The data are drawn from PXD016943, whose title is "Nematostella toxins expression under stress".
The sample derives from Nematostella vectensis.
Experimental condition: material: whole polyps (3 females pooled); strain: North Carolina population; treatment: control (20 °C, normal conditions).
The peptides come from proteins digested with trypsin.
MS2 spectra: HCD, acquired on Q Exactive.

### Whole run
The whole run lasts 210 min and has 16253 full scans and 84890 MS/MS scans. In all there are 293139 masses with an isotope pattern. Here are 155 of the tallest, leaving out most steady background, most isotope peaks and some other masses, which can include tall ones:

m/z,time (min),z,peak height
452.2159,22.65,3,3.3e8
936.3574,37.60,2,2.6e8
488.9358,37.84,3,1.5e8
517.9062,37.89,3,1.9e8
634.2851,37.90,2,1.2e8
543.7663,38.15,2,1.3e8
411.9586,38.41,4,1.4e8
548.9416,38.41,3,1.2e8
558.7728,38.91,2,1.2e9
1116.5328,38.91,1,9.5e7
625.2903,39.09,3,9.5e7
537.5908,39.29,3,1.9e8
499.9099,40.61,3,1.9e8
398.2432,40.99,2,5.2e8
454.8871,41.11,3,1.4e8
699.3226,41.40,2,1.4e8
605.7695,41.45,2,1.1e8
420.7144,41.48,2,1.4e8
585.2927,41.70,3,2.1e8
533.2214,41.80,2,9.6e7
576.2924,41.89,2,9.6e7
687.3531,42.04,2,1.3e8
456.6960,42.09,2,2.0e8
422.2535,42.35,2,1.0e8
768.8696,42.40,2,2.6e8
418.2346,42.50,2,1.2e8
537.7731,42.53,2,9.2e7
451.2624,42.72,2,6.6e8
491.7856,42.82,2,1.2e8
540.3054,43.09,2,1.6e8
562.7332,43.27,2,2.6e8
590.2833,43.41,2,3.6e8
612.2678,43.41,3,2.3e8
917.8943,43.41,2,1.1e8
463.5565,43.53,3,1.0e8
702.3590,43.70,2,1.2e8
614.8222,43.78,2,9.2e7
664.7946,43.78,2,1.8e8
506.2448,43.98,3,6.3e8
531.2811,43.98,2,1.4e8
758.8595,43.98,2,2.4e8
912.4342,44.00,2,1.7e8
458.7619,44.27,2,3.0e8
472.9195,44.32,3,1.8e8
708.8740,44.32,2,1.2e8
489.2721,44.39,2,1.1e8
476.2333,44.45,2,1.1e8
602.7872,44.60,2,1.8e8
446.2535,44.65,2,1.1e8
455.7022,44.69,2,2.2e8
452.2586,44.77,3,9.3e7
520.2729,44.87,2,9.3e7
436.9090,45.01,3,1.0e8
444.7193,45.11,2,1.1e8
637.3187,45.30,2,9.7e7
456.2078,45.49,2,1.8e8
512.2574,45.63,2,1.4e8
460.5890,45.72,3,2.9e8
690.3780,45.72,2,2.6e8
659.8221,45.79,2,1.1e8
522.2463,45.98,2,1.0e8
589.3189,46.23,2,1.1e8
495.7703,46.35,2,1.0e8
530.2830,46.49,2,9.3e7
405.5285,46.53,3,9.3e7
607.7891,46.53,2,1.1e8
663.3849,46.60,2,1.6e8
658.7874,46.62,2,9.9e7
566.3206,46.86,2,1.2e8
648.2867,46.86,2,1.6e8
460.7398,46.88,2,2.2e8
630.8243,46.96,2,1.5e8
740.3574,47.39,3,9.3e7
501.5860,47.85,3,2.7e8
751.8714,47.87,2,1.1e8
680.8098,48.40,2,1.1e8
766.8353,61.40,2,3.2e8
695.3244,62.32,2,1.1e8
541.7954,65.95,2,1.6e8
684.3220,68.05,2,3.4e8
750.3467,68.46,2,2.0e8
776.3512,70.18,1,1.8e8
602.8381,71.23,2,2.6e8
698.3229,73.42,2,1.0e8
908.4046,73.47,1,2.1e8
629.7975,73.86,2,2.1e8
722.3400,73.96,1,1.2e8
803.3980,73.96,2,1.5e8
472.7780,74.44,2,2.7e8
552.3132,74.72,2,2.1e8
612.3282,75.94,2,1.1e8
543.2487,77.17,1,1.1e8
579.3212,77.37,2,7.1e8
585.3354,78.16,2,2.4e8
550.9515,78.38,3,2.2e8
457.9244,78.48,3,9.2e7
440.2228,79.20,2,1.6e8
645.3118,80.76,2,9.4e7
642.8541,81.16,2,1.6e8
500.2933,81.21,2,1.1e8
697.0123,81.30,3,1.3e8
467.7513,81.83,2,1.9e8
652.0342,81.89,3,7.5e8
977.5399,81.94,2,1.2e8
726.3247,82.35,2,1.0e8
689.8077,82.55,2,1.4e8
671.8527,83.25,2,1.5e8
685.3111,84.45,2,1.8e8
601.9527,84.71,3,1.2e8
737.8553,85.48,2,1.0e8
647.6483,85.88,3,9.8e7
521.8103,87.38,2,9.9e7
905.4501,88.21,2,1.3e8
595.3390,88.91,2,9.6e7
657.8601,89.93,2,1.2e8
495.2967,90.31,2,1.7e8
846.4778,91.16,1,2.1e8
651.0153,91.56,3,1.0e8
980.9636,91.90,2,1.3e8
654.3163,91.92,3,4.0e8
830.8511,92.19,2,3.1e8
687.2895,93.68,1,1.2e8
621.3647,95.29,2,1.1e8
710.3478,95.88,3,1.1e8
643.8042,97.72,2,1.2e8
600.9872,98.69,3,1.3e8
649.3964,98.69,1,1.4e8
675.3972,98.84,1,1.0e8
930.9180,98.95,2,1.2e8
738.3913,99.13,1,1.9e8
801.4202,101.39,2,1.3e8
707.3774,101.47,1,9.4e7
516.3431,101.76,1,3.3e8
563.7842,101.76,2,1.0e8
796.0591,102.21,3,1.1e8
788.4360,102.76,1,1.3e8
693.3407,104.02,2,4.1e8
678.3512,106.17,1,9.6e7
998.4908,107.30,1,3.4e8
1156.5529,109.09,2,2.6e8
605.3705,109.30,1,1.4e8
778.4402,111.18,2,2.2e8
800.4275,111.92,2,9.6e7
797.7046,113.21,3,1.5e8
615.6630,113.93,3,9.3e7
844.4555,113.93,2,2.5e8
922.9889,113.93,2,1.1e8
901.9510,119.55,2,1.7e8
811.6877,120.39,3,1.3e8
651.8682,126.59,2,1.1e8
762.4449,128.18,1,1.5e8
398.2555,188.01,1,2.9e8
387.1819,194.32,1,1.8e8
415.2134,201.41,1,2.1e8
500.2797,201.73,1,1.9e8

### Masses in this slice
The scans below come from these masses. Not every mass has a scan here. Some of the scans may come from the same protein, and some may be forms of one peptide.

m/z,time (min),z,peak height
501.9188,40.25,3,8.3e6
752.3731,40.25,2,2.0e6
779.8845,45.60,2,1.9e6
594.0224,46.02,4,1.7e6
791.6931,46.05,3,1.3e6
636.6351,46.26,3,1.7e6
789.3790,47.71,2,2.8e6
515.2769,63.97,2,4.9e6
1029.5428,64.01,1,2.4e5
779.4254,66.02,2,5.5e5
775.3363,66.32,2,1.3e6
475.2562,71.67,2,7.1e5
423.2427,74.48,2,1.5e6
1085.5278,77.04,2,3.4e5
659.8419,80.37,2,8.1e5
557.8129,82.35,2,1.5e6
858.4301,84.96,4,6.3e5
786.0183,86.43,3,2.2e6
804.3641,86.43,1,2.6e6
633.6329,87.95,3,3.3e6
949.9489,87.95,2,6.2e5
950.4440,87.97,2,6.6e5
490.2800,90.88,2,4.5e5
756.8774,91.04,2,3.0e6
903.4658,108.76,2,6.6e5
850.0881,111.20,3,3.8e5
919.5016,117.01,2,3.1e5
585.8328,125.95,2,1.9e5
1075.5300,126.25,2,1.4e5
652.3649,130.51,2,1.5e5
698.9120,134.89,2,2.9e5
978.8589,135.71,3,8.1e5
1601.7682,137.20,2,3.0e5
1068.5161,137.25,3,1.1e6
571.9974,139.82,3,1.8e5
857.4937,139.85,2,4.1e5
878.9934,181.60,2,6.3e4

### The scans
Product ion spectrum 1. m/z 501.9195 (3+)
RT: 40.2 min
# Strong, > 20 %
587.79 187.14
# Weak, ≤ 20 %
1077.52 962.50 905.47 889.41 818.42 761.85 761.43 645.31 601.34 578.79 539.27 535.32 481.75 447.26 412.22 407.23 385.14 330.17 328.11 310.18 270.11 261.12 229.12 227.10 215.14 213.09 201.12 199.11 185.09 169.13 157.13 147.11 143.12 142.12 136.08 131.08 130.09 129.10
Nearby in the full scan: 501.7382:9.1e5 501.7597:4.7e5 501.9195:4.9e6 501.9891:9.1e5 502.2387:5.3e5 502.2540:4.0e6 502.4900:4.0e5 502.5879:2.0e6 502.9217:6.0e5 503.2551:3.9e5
Identified fragments:
147.11  y1
310.18  y2
407.23  y3
535.32  y4
761.43  y6
905.47  y8
962.50  y9
481.75  y9 2+
1077.52  y10
539.27  y10 2+
587.79  y11 2+
645.31  y12 2+
215.14  b2
330.17  b3
129.10  y1-H2O
130.09  y1-NH3
187.14  a2
185.09  int(DP-CO)
199.11  int(PE-CO)
201.12  int(ID-CO)
213.09  int(DP)
227.10  int(PE)
229.12  int(ID)
261.12  int(PY)
270.11  int(PDG)
328.11  int(DPD)
385.14  int(DPDG)
412.22  int(GPEK)
136.08  imm Y
Possible peptides:
* TIDPDGSGPEKPYK	very strong, 99%
Protein: Uncharacterized protein (NEMVEDRAFT_v1g223033, A7T6J3)

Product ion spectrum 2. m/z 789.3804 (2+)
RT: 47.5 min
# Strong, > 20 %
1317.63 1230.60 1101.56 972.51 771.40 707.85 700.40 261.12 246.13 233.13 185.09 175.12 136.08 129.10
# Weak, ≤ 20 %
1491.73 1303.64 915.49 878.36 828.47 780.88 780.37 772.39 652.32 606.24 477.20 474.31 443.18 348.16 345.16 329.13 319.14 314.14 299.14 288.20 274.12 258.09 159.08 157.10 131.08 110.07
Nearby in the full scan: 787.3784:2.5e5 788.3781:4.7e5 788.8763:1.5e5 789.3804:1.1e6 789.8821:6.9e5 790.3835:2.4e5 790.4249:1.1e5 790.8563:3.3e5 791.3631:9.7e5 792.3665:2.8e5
Identified fragments:
175.12  y1
288.20  y2
474.31  y4
700.40  y6
828.47  y7
915.49  y8
972.51  y9
1101.56  y10
1230.60  y11
1317.63  y12
707.85  y13 2+
261.12  b2
348.16  b3
477.20  b4
606.24  b5
878.36  b8
233.13  a2
780.37  p-H2O 2+
780.88  p-NH3 2+
157.10  int(PS-CO)
185.09  int(PS)
314.14  int(PSE)
443.18  int(PSEE)
136.08  imm Y
Possible peptides:
* YPSEEGSQPESVIR	very strong, 99%
Protein: Uncharacterized protein (NEMVEDRAFT_v1g223033, A7T6J3)

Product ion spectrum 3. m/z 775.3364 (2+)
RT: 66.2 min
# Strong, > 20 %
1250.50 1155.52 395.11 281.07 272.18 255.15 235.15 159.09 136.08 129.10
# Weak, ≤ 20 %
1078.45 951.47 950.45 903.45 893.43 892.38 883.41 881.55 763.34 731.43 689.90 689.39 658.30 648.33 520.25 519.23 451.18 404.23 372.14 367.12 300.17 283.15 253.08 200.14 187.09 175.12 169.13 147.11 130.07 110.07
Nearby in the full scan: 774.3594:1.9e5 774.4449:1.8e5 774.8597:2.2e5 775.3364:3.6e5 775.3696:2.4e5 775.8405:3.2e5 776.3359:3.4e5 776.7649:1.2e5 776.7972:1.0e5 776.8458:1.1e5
Identified fragments:
147.11  y1
763.34  y8
892.38  y9
1078.45  y11
1250.50  y13
300.17  b2
129.10  y1-H2O
272.18  a2
159.09  imm W
Possible peptides:
* WIGDGEEDGAGC[Carbamidomethyl]GVK	very strong, 99%
Protein: Thioredoxin-like protein 1 (NEMVEDRAFT_v1g165919, A7S3A4)

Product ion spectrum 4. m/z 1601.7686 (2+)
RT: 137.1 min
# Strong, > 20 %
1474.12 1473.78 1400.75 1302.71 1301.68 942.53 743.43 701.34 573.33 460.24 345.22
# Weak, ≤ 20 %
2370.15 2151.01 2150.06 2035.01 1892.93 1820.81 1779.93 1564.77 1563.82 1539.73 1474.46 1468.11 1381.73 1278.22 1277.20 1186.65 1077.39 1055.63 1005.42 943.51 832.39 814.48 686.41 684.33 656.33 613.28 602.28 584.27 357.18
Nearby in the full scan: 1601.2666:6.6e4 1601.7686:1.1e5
Identified fragments:
345.22  y3
460.24  y4
573.33  y5
686.41  y6
743.43  y7
814.48  y8
942.53  y9
1055.63  y10
1186.65  y11
1301.68  y12
1400.75  y13
1563.82  y14
1892.93  y17
2035.01  y19
2150.06  y20
2370.15  y22
701.34  b7
832.39  b8
613.28  b6-NH3
684.33  b7-NH3
357.18  int(LEN)
Possible peptides:
* VSSLENAMGYDAANNTYVDMIQAGIIDPTK selected as M+1	very strong, 99%
Protein: Heat shock protein 60 (NEMVEDRAFT_v1g178049, A7RHS7)

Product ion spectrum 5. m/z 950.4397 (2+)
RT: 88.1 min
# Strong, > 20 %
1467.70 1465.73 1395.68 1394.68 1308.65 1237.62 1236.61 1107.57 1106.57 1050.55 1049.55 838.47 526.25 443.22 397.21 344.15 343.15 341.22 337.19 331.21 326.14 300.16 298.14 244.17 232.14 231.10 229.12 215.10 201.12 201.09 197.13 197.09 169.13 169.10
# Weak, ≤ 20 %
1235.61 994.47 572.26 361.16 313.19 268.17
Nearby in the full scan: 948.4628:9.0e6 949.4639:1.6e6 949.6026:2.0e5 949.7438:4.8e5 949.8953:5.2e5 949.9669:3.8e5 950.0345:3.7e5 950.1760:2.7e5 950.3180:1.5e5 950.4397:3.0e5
Identified fragments:
994.47  y8
1237.62  y10
1467.70  y12
361.16  b3
343.15  b3-H2O
Possible peptides:
* C[Carbamidomethyl]SLATEKDWFGNDISR selected as M+1	weak, 60%
Protein: Uncharacterized protein (NEMVEDRAFT_v1g223033, A7T6J3), if the peptide is right

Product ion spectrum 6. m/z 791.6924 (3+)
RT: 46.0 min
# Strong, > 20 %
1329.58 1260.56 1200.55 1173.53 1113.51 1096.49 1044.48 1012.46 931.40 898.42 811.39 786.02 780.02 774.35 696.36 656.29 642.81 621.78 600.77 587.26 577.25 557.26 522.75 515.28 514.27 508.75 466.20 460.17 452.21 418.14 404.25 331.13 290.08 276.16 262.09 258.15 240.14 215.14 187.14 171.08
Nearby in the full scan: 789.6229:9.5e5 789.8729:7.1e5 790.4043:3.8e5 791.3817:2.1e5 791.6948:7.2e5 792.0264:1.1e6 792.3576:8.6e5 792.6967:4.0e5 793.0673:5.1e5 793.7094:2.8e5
Identified fragments:
276.16  y2
404.25  y3
696.36  y5
811.39  y6
898.42  y7
1012.46  y8
1113.51  y9
557.26  y9 2+
1200.55  y10
600.77  y10 2+
1329.58  y11
290.08  b2
418.14  b3
931.40  b7
466.20  b7 2+
1044.48  b8
522.75  b8 2+
1173.53  b9
587.26  b9 2+
1260.56  b10
258.15  y2-H2O
515.28  y4-H2O
1096.49  y9-NH3
656.29  y11-H2O 2+
621.78  b10-H2O 2+
262.09  a2
786.02  p-NH3 3+
Possible peptides:
* C[Carbamidomethyl]EQIRDELESTNSDYEKEK	very strong, 99%
Protein: Heat shock protein 60 (NEMVEDRAFT_v1g178049, A7RHS7)

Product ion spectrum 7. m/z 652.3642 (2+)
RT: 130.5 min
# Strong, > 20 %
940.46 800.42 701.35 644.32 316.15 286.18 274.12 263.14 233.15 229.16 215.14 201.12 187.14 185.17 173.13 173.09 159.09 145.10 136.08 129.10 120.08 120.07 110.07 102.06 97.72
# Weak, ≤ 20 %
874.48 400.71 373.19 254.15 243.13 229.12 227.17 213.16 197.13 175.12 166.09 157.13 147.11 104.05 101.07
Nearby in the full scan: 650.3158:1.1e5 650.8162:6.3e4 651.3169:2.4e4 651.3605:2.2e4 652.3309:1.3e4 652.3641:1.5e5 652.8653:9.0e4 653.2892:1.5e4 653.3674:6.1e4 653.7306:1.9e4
Identified fragments:
120.07  y1
233.15  y2
173.09  b2
286.18  b3
644.32  b7
701.35  b8
800.42  b9
102.06  y1-H2O
215.14  y2-H2O
940.46  b11-H2O
145.10  a2
Possible peptides:
* TAITDAAGVASLLT	very strong, 99%
Protein: Heat shock protein 60 (NEMVEDRAFT_v1g178049, A7RHS7)

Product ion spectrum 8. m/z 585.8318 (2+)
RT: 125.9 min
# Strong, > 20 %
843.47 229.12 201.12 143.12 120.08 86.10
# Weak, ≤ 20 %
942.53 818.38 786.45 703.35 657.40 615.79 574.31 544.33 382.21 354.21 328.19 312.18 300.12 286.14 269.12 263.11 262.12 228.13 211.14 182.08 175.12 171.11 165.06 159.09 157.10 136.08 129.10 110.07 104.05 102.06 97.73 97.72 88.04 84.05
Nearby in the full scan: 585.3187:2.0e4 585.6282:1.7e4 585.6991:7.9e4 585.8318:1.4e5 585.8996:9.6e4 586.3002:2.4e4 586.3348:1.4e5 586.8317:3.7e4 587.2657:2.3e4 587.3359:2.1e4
Identified fragments: no ion series assigned
Possible peptides: no confident match

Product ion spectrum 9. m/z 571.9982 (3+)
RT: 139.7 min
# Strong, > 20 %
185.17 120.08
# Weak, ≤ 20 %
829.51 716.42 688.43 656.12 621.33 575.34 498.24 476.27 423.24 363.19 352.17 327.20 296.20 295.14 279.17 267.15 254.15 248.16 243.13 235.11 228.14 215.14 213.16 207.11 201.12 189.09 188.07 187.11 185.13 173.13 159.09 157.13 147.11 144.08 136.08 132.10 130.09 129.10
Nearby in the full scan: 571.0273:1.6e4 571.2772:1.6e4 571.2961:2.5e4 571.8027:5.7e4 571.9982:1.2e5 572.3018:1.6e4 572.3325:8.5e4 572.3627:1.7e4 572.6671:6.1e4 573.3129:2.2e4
Identified fragments:
147.11  y1
248.16  y2
363.19  y3
476.27  y4
575.34  y5
688.43  y6
213.16  b2
327.20  b3
129.10  y1-H2O
130.09  y1-NH3
279.17  y5-H2O 2+
185.17  a2
Possible peptides:
* LVNLAELGSELVLDTK	very strong, 99%
Protein: FAS1 domain-containing protein (NEMVEDRAFT_v1g238669, A7RJ38)

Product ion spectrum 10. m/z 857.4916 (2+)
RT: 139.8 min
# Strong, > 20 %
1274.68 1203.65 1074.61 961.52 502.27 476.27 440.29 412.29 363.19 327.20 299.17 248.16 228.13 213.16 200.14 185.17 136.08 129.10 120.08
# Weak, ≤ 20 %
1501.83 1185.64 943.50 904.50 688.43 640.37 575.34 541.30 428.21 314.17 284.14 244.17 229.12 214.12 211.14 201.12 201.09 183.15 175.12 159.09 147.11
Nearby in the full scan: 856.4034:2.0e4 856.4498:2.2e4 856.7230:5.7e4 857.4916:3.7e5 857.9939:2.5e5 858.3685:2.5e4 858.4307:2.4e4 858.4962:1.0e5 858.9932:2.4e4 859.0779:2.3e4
The same neutral mass as scan 9, at another charge and at about the same time. The peaks in common include that scan's b2, b3, y1, y2, y3, y4, y5 and y6.
Identified fragments:
147.11  y1
248.16  y2
363.19  y3
476.27  y4
575.34  y5
688.43  y6
904.50  y8
961.52  y9
1074.61  y10
1203.65  y11
1274.68  y12
1501.83  y14
213.16  b2
327.20  b3
440.29  b4
640.37  b6
129.10  y1-H2O
943.50  y9-H2O
1185.64  y11-H2O
185.17  a2
412.29  a4
200.14  int(NL-CO)
201.09  int(AE)
201.12  int(LD-CO)
214.12  int(VN)
228.13  int(NL)
229.12  int(LD)
299.17  int(NLA)
314.17  int(LAE)
428.21  int(NLAE)
Possible peptides:
* LVNLAELGSELVLDTK	very strong, 99%
Protein: FAS1 domain-containing protein (NEMVEDRAFT_v1g238669, A7RJ38)

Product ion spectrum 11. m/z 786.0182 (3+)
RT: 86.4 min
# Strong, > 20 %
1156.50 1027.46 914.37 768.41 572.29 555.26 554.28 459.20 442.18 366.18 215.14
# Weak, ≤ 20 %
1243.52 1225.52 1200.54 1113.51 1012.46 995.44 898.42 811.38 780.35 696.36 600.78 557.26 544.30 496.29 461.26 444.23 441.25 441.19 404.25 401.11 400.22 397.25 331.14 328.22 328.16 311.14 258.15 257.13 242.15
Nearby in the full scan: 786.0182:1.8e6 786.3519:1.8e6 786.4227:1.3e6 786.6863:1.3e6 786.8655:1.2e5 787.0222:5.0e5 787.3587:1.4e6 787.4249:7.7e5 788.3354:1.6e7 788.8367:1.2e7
Relative to scan 6, this peptide measures about 17.02 Da lighter. Recurring here: scan 6's y5, y6, y7, y8, y9, y9 2+, y10 and y10 2+. Shifted by that mass: that scan's b3 to 401.11, b7 to 914.37, b8 to 1027.46, b9 to 1156.50, b10 to 1243.52.
Identified fragments:
404.25  y3
696.36  y5
811.38  y6
898.42  y7
1012.46  y8
1113.51  y9
557.26  y9 2+
1200.54  y10
600.78  y10 2+
401.11  b3
914.37  b7
1027.46  b8
1156.50  b9
1243.52  b10
258.15  y2-H2O
995.44  y8-NH3
1225.52  b10-H2O
780.35  p-NH3 3+
Possible peptides:
* C[Pyro-carbamidomethyl]EQIRDELESTNSDYEKEK	moderate, 70%
Protein: Heat shock protein 60 (NEMVEDRAFT_v1g178049, A7RHS7), if the peptide is right

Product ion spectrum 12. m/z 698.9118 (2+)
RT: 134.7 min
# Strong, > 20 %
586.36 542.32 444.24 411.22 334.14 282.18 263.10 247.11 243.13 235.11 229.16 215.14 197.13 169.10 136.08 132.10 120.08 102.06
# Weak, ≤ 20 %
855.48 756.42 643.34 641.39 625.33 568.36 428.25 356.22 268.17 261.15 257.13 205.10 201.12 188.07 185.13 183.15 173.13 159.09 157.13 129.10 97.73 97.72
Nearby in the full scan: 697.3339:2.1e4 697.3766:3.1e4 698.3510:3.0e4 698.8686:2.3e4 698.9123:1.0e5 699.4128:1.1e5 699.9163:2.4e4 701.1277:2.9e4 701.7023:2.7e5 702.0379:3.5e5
Identified fragments:
132.10  y1
261.15  y2
542.32  y5
641.39  y6
201.12  b2
643.34  b6
756.42  b7
855.48  b8
243.13  y2-H2O
356.22  y3-H2O
625.33  b6-H2O
173.13  a2
268.17  int(VPA)
282.18  int(PAL)
411.22  int(PALE)
102.06  imm E
Possible peptides:
* ISSVQQIVPALEL	very strong, 99%
Protein: Heat shock protein 60 (NEMVEDRAFT_v1g178049, A7RHS7)

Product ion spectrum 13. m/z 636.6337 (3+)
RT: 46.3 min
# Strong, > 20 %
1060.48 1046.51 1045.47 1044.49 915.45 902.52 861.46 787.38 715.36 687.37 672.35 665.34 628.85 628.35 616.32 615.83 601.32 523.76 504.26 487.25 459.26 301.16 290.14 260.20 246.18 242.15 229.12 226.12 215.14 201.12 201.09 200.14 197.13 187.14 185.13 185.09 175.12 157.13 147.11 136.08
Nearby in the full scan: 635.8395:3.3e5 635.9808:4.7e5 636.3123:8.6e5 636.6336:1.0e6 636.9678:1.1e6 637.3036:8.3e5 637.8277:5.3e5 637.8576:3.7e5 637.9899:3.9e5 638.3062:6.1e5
Identified fragments:
147.11  y1
260.20  y2
185.13  b2
157.13  a2
Possible peptides:
* LAETGNDKMEC[Carbamidomethyl]ANVDLK	weak, 60%
Protein: PX domain-containing protein (NEMVEDRAFT_v1g87802, A7RNQ3), if the peptide is right

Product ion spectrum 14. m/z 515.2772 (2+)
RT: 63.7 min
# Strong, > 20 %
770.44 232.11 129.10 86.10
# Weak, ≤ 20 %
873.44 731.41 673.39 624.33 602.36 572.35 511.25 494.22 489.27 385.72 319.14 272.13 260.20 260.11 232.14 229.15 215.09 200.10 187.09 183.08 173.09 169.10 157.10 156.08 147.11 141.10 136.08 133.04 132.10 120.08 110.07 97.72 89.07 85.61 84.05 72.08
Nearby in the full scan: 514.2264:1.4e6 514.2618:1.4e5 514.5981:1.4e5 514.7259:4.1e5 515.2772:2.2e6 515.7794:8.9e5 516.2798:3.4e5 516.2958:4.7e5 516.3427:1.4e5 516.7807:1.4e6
Identified fragments:
147.11  y1
260.20  y2
489.27  y4
602.36  y5
673.39  y6
770.44  y7
385.72  y7 2+
260.11  b2
129.10  y1-H2O
133.04  a1
232.11  a2
141.10  int(PA-CO)
169.10  int(PA)
511.25  int(PALND)
72.08  imm V
86.10  imm L/I
Possible peptides:
* C[Carbamidomethyl]VPALNDIK	very strong, 99%
Protein: Heat shock protein 60 (NEMVEDRAFT_v1g178049, A7RHS7)

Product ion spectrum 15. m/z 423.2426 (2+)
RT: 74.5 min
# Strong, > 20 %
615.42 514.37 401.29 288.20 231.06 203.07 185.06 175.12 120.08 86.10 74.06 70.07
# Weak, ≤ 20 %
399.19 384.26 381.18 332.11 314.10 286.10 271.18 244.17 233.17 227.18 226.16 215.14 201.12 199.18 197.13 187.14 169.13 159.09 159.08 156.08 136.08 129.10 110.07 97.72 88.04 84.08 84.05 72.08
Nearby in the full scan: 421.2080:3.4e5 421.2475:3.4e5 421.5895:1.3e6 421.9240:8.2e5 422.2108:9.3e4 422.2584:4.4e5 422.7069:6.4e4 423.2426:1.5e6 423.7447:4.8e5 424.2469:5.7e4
Identified fragments:
175.12  y1
288.20  y2
401.29  y3
514.37  y4
615.42  y5
231.06  b2
332.11  b3
271.18  y2-NH3
384.26  y3-NH3
314.10  b3-H2O
88.04  a1
203.07  a2
187.14  int(TI-CO)
197.13  int(TI-H2O)
199.18  int(IL-CO)
215.14  int(TI)
227.18  int(IL)
74.06  imm T
86.10  imm L/I
Possible peptides:
* DDTILLR	very strong, 98%
Protein: Heat shock protein 60 (NEMVEDRAFT_v1g178049, A7RHS7)

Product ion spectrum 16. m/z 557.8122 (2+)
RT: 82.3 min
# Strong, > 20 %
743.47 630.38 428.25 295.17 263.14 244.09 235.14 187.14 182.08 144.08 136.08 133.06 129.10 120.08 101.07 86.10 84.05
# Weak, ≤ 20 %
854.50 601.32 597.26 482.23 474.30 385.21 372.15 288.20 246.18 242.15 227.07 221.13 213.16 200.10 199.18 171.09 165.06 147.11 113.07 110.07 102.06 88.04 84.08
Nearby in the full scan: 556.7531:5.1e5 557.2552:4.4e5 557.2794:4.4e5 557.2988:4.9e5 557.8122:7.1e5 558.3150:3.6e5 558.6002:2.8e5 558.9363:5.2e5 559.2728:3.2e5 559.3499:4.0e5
Identified fragments:
147.11  y1
246.18  y2
474.30  y4
630.38  y6
743.47  y7
244.09  b2
372.15  b3
129.10  y1-H2O
854.50  y8-NH3
227.07  b2-NH3
88.04  a1
385.21  int(LGVD)
84.05  imm Q-NH3
84.08  imm K-NH3
86.10  imm L/I
101.07  imm Q
Possible peptides:
* DQQLGVDLVK	very strong, 99%
Protein: Heat shock protein 60 (NEMVEDRAFT_v1g178049, A7RHS7)

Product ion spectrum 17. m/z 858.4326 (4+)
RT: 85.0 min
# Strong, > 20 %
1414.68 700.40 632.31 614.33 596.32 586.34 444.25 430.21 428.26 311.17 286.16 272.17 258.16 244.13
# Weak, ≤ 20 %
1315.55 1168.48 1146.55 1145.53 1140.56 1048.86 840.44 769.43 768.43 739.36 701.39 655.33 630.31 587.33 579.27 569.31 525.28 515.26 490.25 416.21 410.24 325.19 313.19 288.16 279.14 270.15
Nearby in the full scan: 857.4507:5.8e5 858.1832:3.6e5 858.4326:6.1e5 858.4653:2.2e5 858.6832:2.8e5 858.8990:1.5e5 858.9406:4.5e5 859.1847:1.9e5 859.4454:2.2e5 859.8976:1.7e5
Identified fragments:
700.40  y6
1414.68  y13
1048.86  y28 3+
286.16  b2
258.16  a2
Possible peptides:
* VWTEVETGDRNVPLQKYPSEEGSQPESVIR selected as M+1	very weak, 25%
* VWTEVETGDRN[Deamidated]VPLQKYPSEEGSQPESVIR	very weak, 15%
* VWTEVETGDRNVPLQ[Deamidated]KYPSEEGSQPESVIR	very weak, 5%
Protein: Uncharacterized protein (NEMVEDRAFT_v1g223033, A7T6J3), if the peptide is right

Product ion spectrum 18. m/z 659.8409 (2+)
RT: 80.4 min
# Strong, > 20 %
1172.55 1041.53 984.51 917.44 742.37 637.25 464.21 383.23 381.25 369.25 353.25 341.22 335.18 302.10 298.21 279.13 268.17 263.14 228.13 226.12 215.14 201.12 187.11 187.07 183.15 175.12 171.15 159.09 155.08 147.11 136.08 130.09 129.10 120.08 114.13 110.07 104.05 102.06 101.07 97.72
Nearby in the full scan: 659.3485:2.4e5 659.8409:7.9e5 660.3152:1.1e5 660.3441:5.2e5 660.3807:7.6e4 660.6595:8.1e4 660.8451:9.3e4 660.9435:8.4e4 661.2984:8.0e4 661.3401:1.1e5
Identified fragments:
147.11  y1
335.18  y3
464.21  y4
742.37  b6
984.51  b8
1041.53  b9
1172.55  b10
129.10  y1-H2O
130.09  y1-NH3
102.06  imm E
104.05  imm M
Possible peptides:
* RDELEVIEGMK	very strong, 99%
Protein: Heat shock protein 60 (NEMVEDRAFT_v1g178049, A7RHS7)

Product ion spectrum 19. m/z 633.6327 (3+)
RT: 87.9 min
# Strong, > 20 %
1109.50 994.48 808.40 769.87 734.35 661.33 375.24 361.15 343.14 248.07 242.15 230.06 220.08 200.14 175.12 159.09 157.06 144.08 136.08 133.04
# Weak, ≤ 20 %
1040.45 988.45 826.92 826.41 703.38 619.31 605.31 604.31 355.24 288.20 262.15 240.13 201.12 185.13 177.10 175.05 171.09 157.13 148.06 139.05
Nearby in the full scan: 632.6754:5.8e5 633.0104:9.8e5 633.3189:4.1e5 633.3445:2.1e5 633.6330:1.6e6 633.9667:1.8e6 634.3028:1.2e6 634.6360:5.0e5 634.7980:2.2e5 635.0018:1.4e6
Identified fragments:
175.12  y1
262.15  y2
375.24  y3
604.31  y5
661.33  y6
808.40  y7
994.48  y8
1109.50  y9
619.31  y10 2+
734.35  y12 2+
769.87  y13 2+
826.41  y14 2+
248.07  b2
361.15  b3
230.06  b2-H2O
343.14  b3-H2O
133.04  a1
220.08  a2
157.13  int(LA-CO)
185.13  int(LA)
201.12  int(SL)
159.09  imm W
Possible peptides:
* C[Carbamidomethyl]SLATEKDWFGNDISR	very strong, 99%
Protein: Uncharacterized protein (NEMVEDRAFT_v1g223033, A7T6J3)

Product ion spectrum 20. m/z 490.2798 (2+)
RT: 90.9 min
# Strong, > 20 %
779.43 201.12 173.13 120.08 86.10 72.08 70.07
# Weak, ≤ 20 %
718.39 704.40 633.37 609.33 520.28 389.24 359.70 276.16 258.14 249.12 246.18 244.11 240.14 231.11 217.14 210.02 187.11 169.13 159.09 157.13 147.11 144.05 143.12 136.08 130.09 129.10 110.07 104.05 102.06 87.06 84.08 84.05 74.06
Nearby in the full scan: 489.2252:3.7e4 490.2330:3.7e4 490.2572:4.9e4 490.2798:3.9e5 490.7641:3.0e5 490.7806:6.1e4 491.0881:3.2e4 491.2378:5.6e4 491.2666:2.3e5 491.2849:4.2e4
Identified fragments:
147.11  y1
246.18  y2
609.33  y5
779.43  y7
201.12  b2
258.14  b3
129.10  y1-H2O
130.09  y1-NH3
704.40  y6-H2O
240.14  b3-H2O
173.13  a2
72.08  imm V
84.05  imm E-H2O
84.08  imm K-NH3
86.10  imm L/I
102.06  imm E
120.08  imm F
Possible peptides:
* SLGLSEFVK	very strong, 99%
Protein: FAS1 domain-containing protein (NEMVEDRAFT_v1g238669, A7RJ38)

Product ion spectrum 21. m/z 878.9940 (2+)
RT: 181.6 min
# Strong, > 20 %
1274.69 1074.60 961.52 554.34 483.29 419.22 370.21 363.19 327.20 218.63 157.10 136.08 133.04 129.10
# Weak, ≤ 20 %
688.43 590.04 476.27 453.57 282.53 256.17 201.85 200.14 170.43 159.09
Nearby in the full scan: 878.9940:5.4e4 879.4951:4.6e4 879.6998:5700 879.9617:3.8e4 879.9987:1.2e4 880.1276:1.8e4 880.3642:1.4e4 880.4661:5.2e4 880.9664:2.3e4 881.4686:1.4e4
Compared with scan 9, the neutral mass is about 43.00 Da heavier. The peaks in common include that scan's y3, y4 and y6. Shifted by that mass: that scan's b2 to 256.17, b3 to 370.21.
Identified fragments:
363.19  y3
476.27  y4
688.43  y6
961.52  y9
1074.60  y10
1274.69  y12
157.10  b1
256.17  b2
370.21  b3
483.29  b4
554.34  b5
129.10  a1
327.20  int(VNL)
Possible peptides:
* [Carbamyl]-LVNLAELGSELVLDTK	strong, 90%
Protein: FAS1 domain-containing protein (NEMVEDRAFT_v1g238669, A7RJ38)

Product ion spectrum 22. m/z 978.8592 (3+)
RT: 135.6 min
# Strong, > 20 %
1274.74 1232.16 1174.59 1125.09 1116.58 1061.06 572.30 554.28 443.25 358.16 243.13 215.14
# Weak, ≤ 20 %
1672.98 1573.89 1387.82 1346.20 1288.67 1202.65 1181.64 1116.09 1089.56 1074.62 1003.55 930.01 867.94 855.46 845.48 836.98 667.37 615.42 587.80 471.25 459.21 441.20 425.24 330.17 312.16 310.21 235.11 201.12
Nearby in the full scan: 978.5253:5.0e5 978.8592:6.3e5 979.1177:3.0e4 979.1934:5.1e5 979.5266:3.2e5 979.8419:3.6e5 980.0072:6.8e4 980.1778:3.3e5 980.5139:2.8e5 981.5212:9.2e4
Identified fragments:
615.42  y5
845.48  y7
1074.62  y9
1274.74  y11
1387.82  y12
1573.89  y14
836.98  y15 2+
930.01  y17 2+
1003.55  y18 2+
1061.06  y19 2+
1125.09  y20 2+
1181.64  y21 2+
1232.16  y22 2+
1346.20  y24 2+
243.13  b2
358.16  b3
471.25  b4
572.30  b5
1116.09  y20-H2O 2+
1116.58  y20-NH3 2+
554.28  b5-H2O
667.37  b6-H2O
215.14  a2
330.17  a3
443.25  a4
201.12  int(IS)
459.21  int(EDIT)
Possible peptides:
* LEDITIQDFGEVGEISITKDDTILLR selected as M+1	very strong, 99%
Protein: Heat shock protein 60 (NEMVEDRAFT_v1g178049, A7RHS7)

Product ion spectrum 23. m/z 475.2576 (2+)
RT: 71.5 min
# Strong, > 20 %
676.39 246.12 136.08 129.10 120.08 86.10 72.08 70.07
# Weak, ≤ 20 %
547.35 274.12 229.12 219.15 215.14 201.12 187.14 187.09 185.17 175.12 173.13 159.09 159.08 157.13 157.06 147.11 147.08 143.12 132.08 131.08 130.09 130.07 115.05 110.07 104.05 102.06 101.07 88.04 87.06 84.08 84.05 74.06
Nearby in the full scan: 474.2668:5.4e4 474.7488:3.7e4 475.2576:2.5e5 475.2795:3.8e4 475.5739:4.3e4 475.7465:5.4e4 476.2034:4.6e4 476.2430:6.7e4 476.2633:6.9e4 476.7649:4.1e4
Identified fragments:
147.11  y1
547.35  y5
676.39  y6
274.12  b2
129.10  y1-H2O
130.09  y1-NH3
246.12  a2
72.08  imm V
74.06  imm T
84.05  imm E-H2O
84.08  imm K-NH3
86.10  imm L/I
102.06  imm E
159.09  imm W
Possible peptides:
* SWELTSVK	strong, 90%
Protein: PX domain-containing protein (NEMVEDRAFT_v1g87802, A7RNQ3)

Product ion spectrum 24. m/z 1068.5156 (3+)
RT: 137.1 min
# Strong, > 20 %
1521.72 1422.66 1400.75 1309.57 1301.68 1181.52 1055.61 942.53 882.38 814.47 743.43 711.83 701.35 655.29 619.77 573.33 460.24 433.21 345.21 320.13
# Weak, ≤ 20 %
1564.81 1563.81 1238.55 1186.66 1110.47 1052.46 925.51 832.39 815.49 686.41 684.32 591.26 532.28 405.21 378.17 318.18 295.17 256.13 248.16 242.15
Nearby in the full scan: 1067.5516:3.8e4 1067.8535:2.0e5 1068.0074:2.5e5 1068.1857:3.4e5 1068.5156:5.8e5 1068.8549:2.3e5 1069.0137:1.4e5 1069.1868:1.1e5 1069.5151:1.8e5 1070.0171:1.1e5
Identified fragments:
248.16  y2
345.21  y3
460.24  y4
573.33  y5
686.41  y6
743.43  y7
814.47  y8
942.53  y9
1055.61  y10
1186.66  y11
1301.68  y12
1400.75  y13
1563.81  y14
701.35  b7
832.39  b8
1238.55  b12
1309.57  b13
256.13  b3-H2O
684.32  b7-NH3
242.15  int(IQ)
378.17  int(YVD)
1564.81  y14 M+1
Possible peptides:
* VSSLENAMGYDAANNTYVDMIQAGIIDPTK selected as M+2	moderate, 80%
* VSSLENAMGYDAAN[Deamidated]NTYVDMIQAGIIDPTK selected as M+1	very weak, 10%
* VSSLENAMGYDAANN[Deamidated]TYVDMIQAGIIDPTK selected as M+1	very weak, 10%
Either deamidation, or the instrument picked a heavier isotope.
Protein: Heat shock protein 60 (NEMVEDRAFT_v1g178049, A7RHS7)

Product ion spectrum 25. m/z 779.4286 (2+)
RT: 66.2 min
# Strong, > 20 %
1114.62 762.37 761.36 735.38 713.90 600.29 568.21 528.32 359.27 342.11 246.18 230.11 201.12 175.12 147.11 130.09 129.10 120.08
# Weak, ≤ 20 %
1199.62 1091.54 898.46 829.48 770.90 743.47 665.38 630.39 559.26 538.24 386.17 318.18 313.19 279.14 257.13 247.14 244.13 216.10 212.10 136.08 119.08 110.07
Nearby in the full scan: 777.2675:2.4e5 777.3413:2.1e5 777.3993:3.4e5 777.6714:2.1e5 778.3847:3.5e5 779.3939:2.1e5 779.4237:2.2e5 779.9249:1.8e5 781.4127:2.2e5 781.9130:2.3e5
Against scan 16, the neutral mass is about 443.23 Da heavier. Recurring here: that scan's y1, y2, y6 and y7.
Identified fragments:
147.11  y1
246.18  y2
359.27  y3
630.39  y6
743.47  y7
1114.62  y10
713.90  y13 2+
559.26  b5
600.29  b11 2+
129.10  y1-H2O
130.09  y1-NH3
313.19  int(PSK)
Possible peptides:
* MPSKDQQLGVDLVK	very strong, 99%
Protein: Heat shock protein 60 (NEMVEDRAFT_v1g178049, A7RHS7)

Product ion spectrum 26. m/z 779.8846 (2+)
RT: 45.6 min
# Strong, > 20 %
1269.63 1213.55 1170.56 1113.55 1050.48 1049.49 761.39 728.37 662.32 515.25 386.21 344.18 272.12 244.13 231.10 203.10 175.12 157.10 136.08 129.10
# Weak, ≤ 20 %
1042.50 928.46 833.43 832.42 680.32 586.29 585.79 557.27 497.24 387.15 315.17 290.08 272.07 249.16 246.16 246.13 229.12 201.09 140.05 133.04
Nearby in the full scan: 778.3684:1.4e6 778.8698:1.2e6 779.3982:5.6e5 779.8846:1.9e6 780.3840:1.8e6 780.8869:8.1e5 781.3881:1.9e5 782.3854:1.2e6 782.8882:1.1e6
Identified fragments:
728.37  b6
928.46  b8
1042.50  b9
1113.55  b10
557.27  b10 2+
1170.56  b11
585.79  b11 2+
1269.63  b12
272.12  y3-H2O
133.04  imm C(cam)
586.29  b11 2+ M+1
Possible peptides:
* KPC[Carbamidomethyl]QTIAENAGVEAA	strong, 90%
Protein: Heat shock protein 60 (NEMVEDRAFT_v1g178049, A7RHS7)

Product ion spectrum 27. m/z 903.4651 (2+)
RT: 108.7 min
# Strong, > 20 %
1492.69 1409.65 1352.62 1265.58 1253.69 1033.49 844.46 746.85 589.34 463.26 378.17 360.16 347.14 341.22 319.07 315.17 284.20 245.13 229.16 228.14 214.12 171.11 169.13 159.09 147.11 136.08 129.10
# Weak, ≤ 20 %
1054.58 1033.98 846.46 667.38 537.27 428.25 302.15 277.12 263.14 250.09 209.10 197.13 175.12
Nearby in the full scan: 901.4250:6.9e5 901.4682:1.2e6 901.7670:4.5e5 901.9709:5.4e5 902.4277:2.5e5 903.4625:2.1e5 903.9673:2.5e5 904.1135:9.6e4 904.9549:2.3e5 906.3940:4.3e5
Identified fragments:
147.11  y1
537.27  y4
1265.58  y11
1352.62  y12
1409.65  y13
171.11  b2
284.20  b3
129.10  y1-H2O
341.22  int(GIIG)
347.14  int(TNM)
Possible peptides:
* LGIIGSPVDATNMQDFK	strong, 90%
Protein: Thioredoxin-like protein 1 (NEMVEDRAFT_v1g165919, A7S3A4)

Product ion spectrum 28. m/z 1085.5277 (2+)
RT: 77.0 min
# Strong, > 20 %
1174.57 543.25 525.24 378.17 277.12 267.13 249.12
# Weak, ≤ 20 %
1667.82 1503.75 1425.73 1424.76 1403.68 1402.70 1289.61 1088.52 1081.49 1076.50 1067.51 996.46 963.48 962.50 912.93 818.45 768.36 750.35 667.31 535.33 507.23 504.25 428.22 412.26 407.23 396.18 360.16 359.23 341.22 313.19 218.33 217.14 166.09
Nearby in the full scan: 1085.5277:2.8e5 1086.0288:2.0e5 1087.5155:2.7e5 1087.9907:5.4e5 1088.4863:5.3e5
Against scan 1, this peptide measures about 666.30 Da heavier. The peaks in common include scan 1's y3, y4 and y9. Shifted by that mass: scan 1's b3 to 996.46 (b9 here).
Identified fragments:
407.23  y3
535.33  y4
818.45  y7
962.50  y9
1174.57  y11
1289.61  y12
1402.70  y13
1503.75  y14
912.93  y17 2+
504.25  b5
667.31  b6
768.36  b7
996.46  b9
750.35  b7-H2O
217.14  a2
Possible peptides:
* MITGTYTIDPDGSGPEKPYK	very strong, 99%
Protein: Uncharacterized protein (NEMVEDRAFT_v1g223033, A7T6J3)

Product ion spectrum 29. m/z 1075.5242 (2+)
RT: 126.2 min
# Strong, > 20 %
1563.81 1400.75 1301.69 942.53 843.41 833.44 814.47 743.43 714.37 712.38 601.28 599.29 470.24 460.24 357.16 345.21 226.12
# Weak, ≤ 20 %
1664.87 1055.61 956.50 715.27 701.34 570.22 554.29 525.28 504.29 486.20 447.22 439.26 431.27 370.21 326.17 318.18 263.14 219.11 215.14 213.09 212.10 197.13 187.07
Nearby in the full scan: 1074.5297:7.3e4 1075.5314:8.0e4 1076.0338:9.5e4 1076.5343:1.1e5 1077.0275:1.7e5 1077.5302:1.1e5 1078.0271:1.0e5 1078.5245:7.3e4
Identified fragments:
345.21  y3
460.24  y4
743.43  y7
814.47  y8
942.53  y9
1055.61  y10
1301.69  y12
1400.75  y13
1563.81  y14
1664.87  y15
187.07  b2
486.20  b5
570.22  b6-NH3
326.17  int(IDP)
370.21  int(IQAG)
439.26  int(IIDP)
Possible peptides:
* DAANNTYVDMIQAGIIDPTK	strong, 90%
Protein: Heat shock protein 60 (NEMVEDRAFT_v1g178049, A7RHS7)

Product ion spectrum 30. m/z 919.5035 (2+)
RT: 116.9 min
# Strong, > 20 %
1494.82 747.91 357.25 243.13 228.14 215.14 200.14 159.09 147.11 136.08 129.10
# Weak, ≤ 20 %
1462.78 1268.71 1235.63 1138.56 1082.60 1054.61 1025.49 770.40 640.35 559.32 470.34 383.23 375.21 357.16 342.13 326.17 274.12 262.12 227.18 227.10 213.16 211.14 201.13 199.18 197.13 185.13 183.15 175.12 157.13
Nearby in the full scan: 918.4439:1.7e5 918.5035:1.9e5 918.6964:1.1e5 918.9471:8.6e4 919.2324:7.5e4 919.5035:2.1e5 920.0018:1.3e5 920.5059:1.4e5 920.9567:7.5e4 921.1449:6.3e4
Identified fragments:
147.11  y1
357.25  y3
470.34  y4
1054.61  y9
1268.71  y11
1494.82  y13
747.91  y13 2+
243.13  b2
129.10  y1-H2O
326.17  b3-H2O
215.14  a2
342.13  int(PED)
Possible peptides:
* ELTPEDVQEDVIIPLK	strong, 90%
Protein: Thioredoxin-like protein 1 (NEMVEDRAFT_v1g165919, A7S3A4)

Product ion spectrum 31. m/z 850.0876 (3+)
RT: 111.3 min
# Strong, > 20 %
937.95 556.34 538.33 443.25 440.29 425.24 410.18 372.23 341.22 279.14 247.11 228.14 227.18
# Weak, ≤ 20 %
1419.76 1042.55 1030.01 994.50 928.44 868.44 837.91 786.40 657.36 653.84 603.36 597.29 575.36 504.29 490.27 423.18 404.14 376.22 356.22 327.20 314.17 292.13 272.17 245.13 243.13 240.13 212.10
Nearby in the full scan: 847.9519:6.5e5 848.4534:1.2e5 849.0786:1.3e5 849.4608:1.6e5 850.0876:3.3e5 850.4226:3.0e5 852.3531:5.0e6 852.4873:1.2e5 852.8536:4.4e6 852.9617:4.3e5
Identified fragments:
272.17  y2
837.91  y15 2+
937.95  y17 2+
994.50  y18 2+
1030.01  y19 2+
Possible peptides:
* SFSPAAIAEPFDDVDGLSTAREPR	weak, 60%
Protein: Uncharacterized protein (NEMVEDRAFT_v1g238768, A7RJJ8), if the peptide is right

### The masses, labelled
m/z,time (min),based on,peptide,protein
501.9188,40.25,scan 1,TIDPDGSGPEKPYK,Uncharacterized protein (A7T6J3)
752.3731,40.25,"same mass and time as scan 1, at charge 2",TIDPDGSGPEKPYK,Uncharacterized protein (A7T6J3)
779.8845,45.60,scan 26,KPC[Carbamidomethyl]QTIAENAGVEAA,Heat shock protein 60 (A7RHS7)
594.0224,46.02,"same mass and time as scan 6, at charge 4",C[Carbamidomethyl]EQIRDELESTNSDYEKEK,Heat shock protein 60 (A7RHS7)
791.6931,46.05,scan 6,C[Carbamidomethyl]EQIRDELESTNSDYEKEK,Heat shock protein 60 (A7RHS7)
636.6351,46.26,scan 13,LAETGNDKMEC[Carbamidomethyl]ANVDLK (uncertain),"PX domain-containing protein (A7RNQ3), if the peptide is right"
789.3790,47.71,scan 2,YPSEEGSQPESVIR,Uncharacterized protein (A7T6J3)
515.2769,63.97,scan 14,C[Carbamidomethyl]VPALNDIK,Heat shock protein 60 (A7RHS7)
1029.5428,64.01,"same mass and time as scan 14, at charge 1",C[Carbamidomethyl]VPALNDIK,Heat shock protein 60 (A7RHS7)
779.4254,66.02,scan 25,MPSKDQQLGVDLVK,Heat shock protein 60 (A7RHS7)
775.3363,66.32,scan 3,WIGDGEEDGAGC[Carbamidomethyl]GVK,Thioredoxin-like protein 1 (A7S3A4)
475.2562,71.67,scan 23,SWELTSVK,PX domain-containing protein (A7RNQ3)
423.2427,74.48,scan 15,DDTILLR,Heat shock protein 60 (A7RHS7)
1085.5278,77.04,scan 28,MITGTYTIDPDGSGPEKPYK,Uncharacterized protein (A7T6J3)
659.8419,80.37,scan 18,RDELEVIEGMK,Heat shock protein 60 (A7RHS7)
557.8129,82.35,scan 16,DQQLGVDLVK,Heat shock protein 60 (A7RHS7)
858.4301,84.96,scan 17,VWTEVETGDRNVPLQKYPSEEGSQPESVIR selected as M+1 (only a guess),"Uncharacterized protein (A7T6J3), if the peptide is right"
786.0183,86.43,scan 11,C[Pyro-carbamidomethyl]EQIRDELESTNSDYEKEK (uncertain),"Heat shock protein 60 (A7RHS7), if the peptide is right"
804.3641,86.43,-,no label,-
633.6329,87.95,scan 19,C[Carbamidomethyl]SLATEKDWFGNDISR,Uncharacterized protein (A7T6J3)
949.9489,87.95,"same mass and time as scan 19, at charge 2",C[Carbamidomethyl]SLATEKDWFGNDISR,Uncharacterized protein (A7T6J3)
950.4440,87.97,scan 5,C[Carbamidomethyl]SLATEKDWFGNDISR selected as M+1 (uncertain),"Uncharacterized protein (A7T6J3), if the peptide is right"
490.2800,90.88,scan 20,SLGLSEFVK,FAS1 domain-containing protein (A7RJ38)
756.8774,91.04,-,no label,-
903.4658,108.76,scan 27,LGIIGSPVDATNMQDFK,Thioredoxin-like protein 1 (A7S3A4)
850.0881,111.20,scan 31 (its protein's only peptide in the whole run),SFSPAAIAEPFDDVDGLSTAREPR (uncertain),"Uncharacterized protein (A7RJJ8), if the peptide is right (rests on one peptide)"
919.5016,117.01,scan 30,ELTPEDVQEDVIIPLK,Thioredoxin-like protein 1 (A7S3A4)
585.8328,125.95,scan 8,no label,-
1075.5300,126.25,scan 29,DAANNTYVDMIQAGIIDPTK,Heat shock protein 60 (A7RHS7)
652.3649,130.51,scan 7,TAITDAAGVASLLT,Heat shock protein 60 (A7RHS7)
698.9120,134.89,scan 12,ISSVQQIVPALEL,Heat shock protein 60 (A7RHS7)
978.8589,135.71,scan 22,LEDITIQDFGEVGEISITKDDTILLR selected as M+1,Heat shock protein 60 (A7RHS7)
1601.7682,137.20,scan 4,VSSLENAMGYDAANNTYVDMIQAGIIDPTK selected as M+1,Heat shock protein 60 (A7RHS7)
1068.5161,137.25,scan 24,VSSLENAMGYDAANNTYVDMIQAGIIDPTK selected as M+2 (uncertain),Heat shock protein 60 (A7RHS7)
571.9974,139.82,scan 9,LVNLAELGSELVLDTK,FAS1 domain-containing protein (A7RJ38)
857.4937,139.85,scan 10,LVNLAELGSELVLDTK,FAS1 domain-containing protein (A7RJ38)
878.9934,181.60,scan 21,[Carbamyl]-LVNLAELGSELVLDTK,FAS1 domain-containing protein (A7RJ38)

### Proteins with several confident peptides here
- Scans 1, 2, 19 and 28: 4 peptides of Uncharacterized protein (NEMVEDRAFT_v1g223033, A7T6J3). These scans cover residues 1-20, 23-38 and 55-68 of its 115 residues. Scans 5 and 17 may belong here too.
- Scans 3, 27 and 30: 3 peptides of Thioredoxin-like protein 1 (NEMVEDRAFT_v1g165919, A7S3A4). These scans cover residues 111-125, 223-238 and 267-283 of its 293 residues.
- Scans 4, 6, 7, 12, 14, 15, 16, 18, 22, 24, 25, 26 and 29: 12 peptides of Heat shock protein 60 (NEMVEDRAFT_v1g178049, A7RHS7). These scans cover residues 218-228, 261-273, 344-369, 381-399, 457-479, 484-498, 504-533 and 537-550 of its 587 residues. Scan 11 may belong here too.
- Scans 9, 10, 20 and 21: 2 peptides of FAS1 domain-containing protein (NEMVEDRAFT_v1g238669, A7RJ38). These scans cover residues 125-149 of its 577 residues.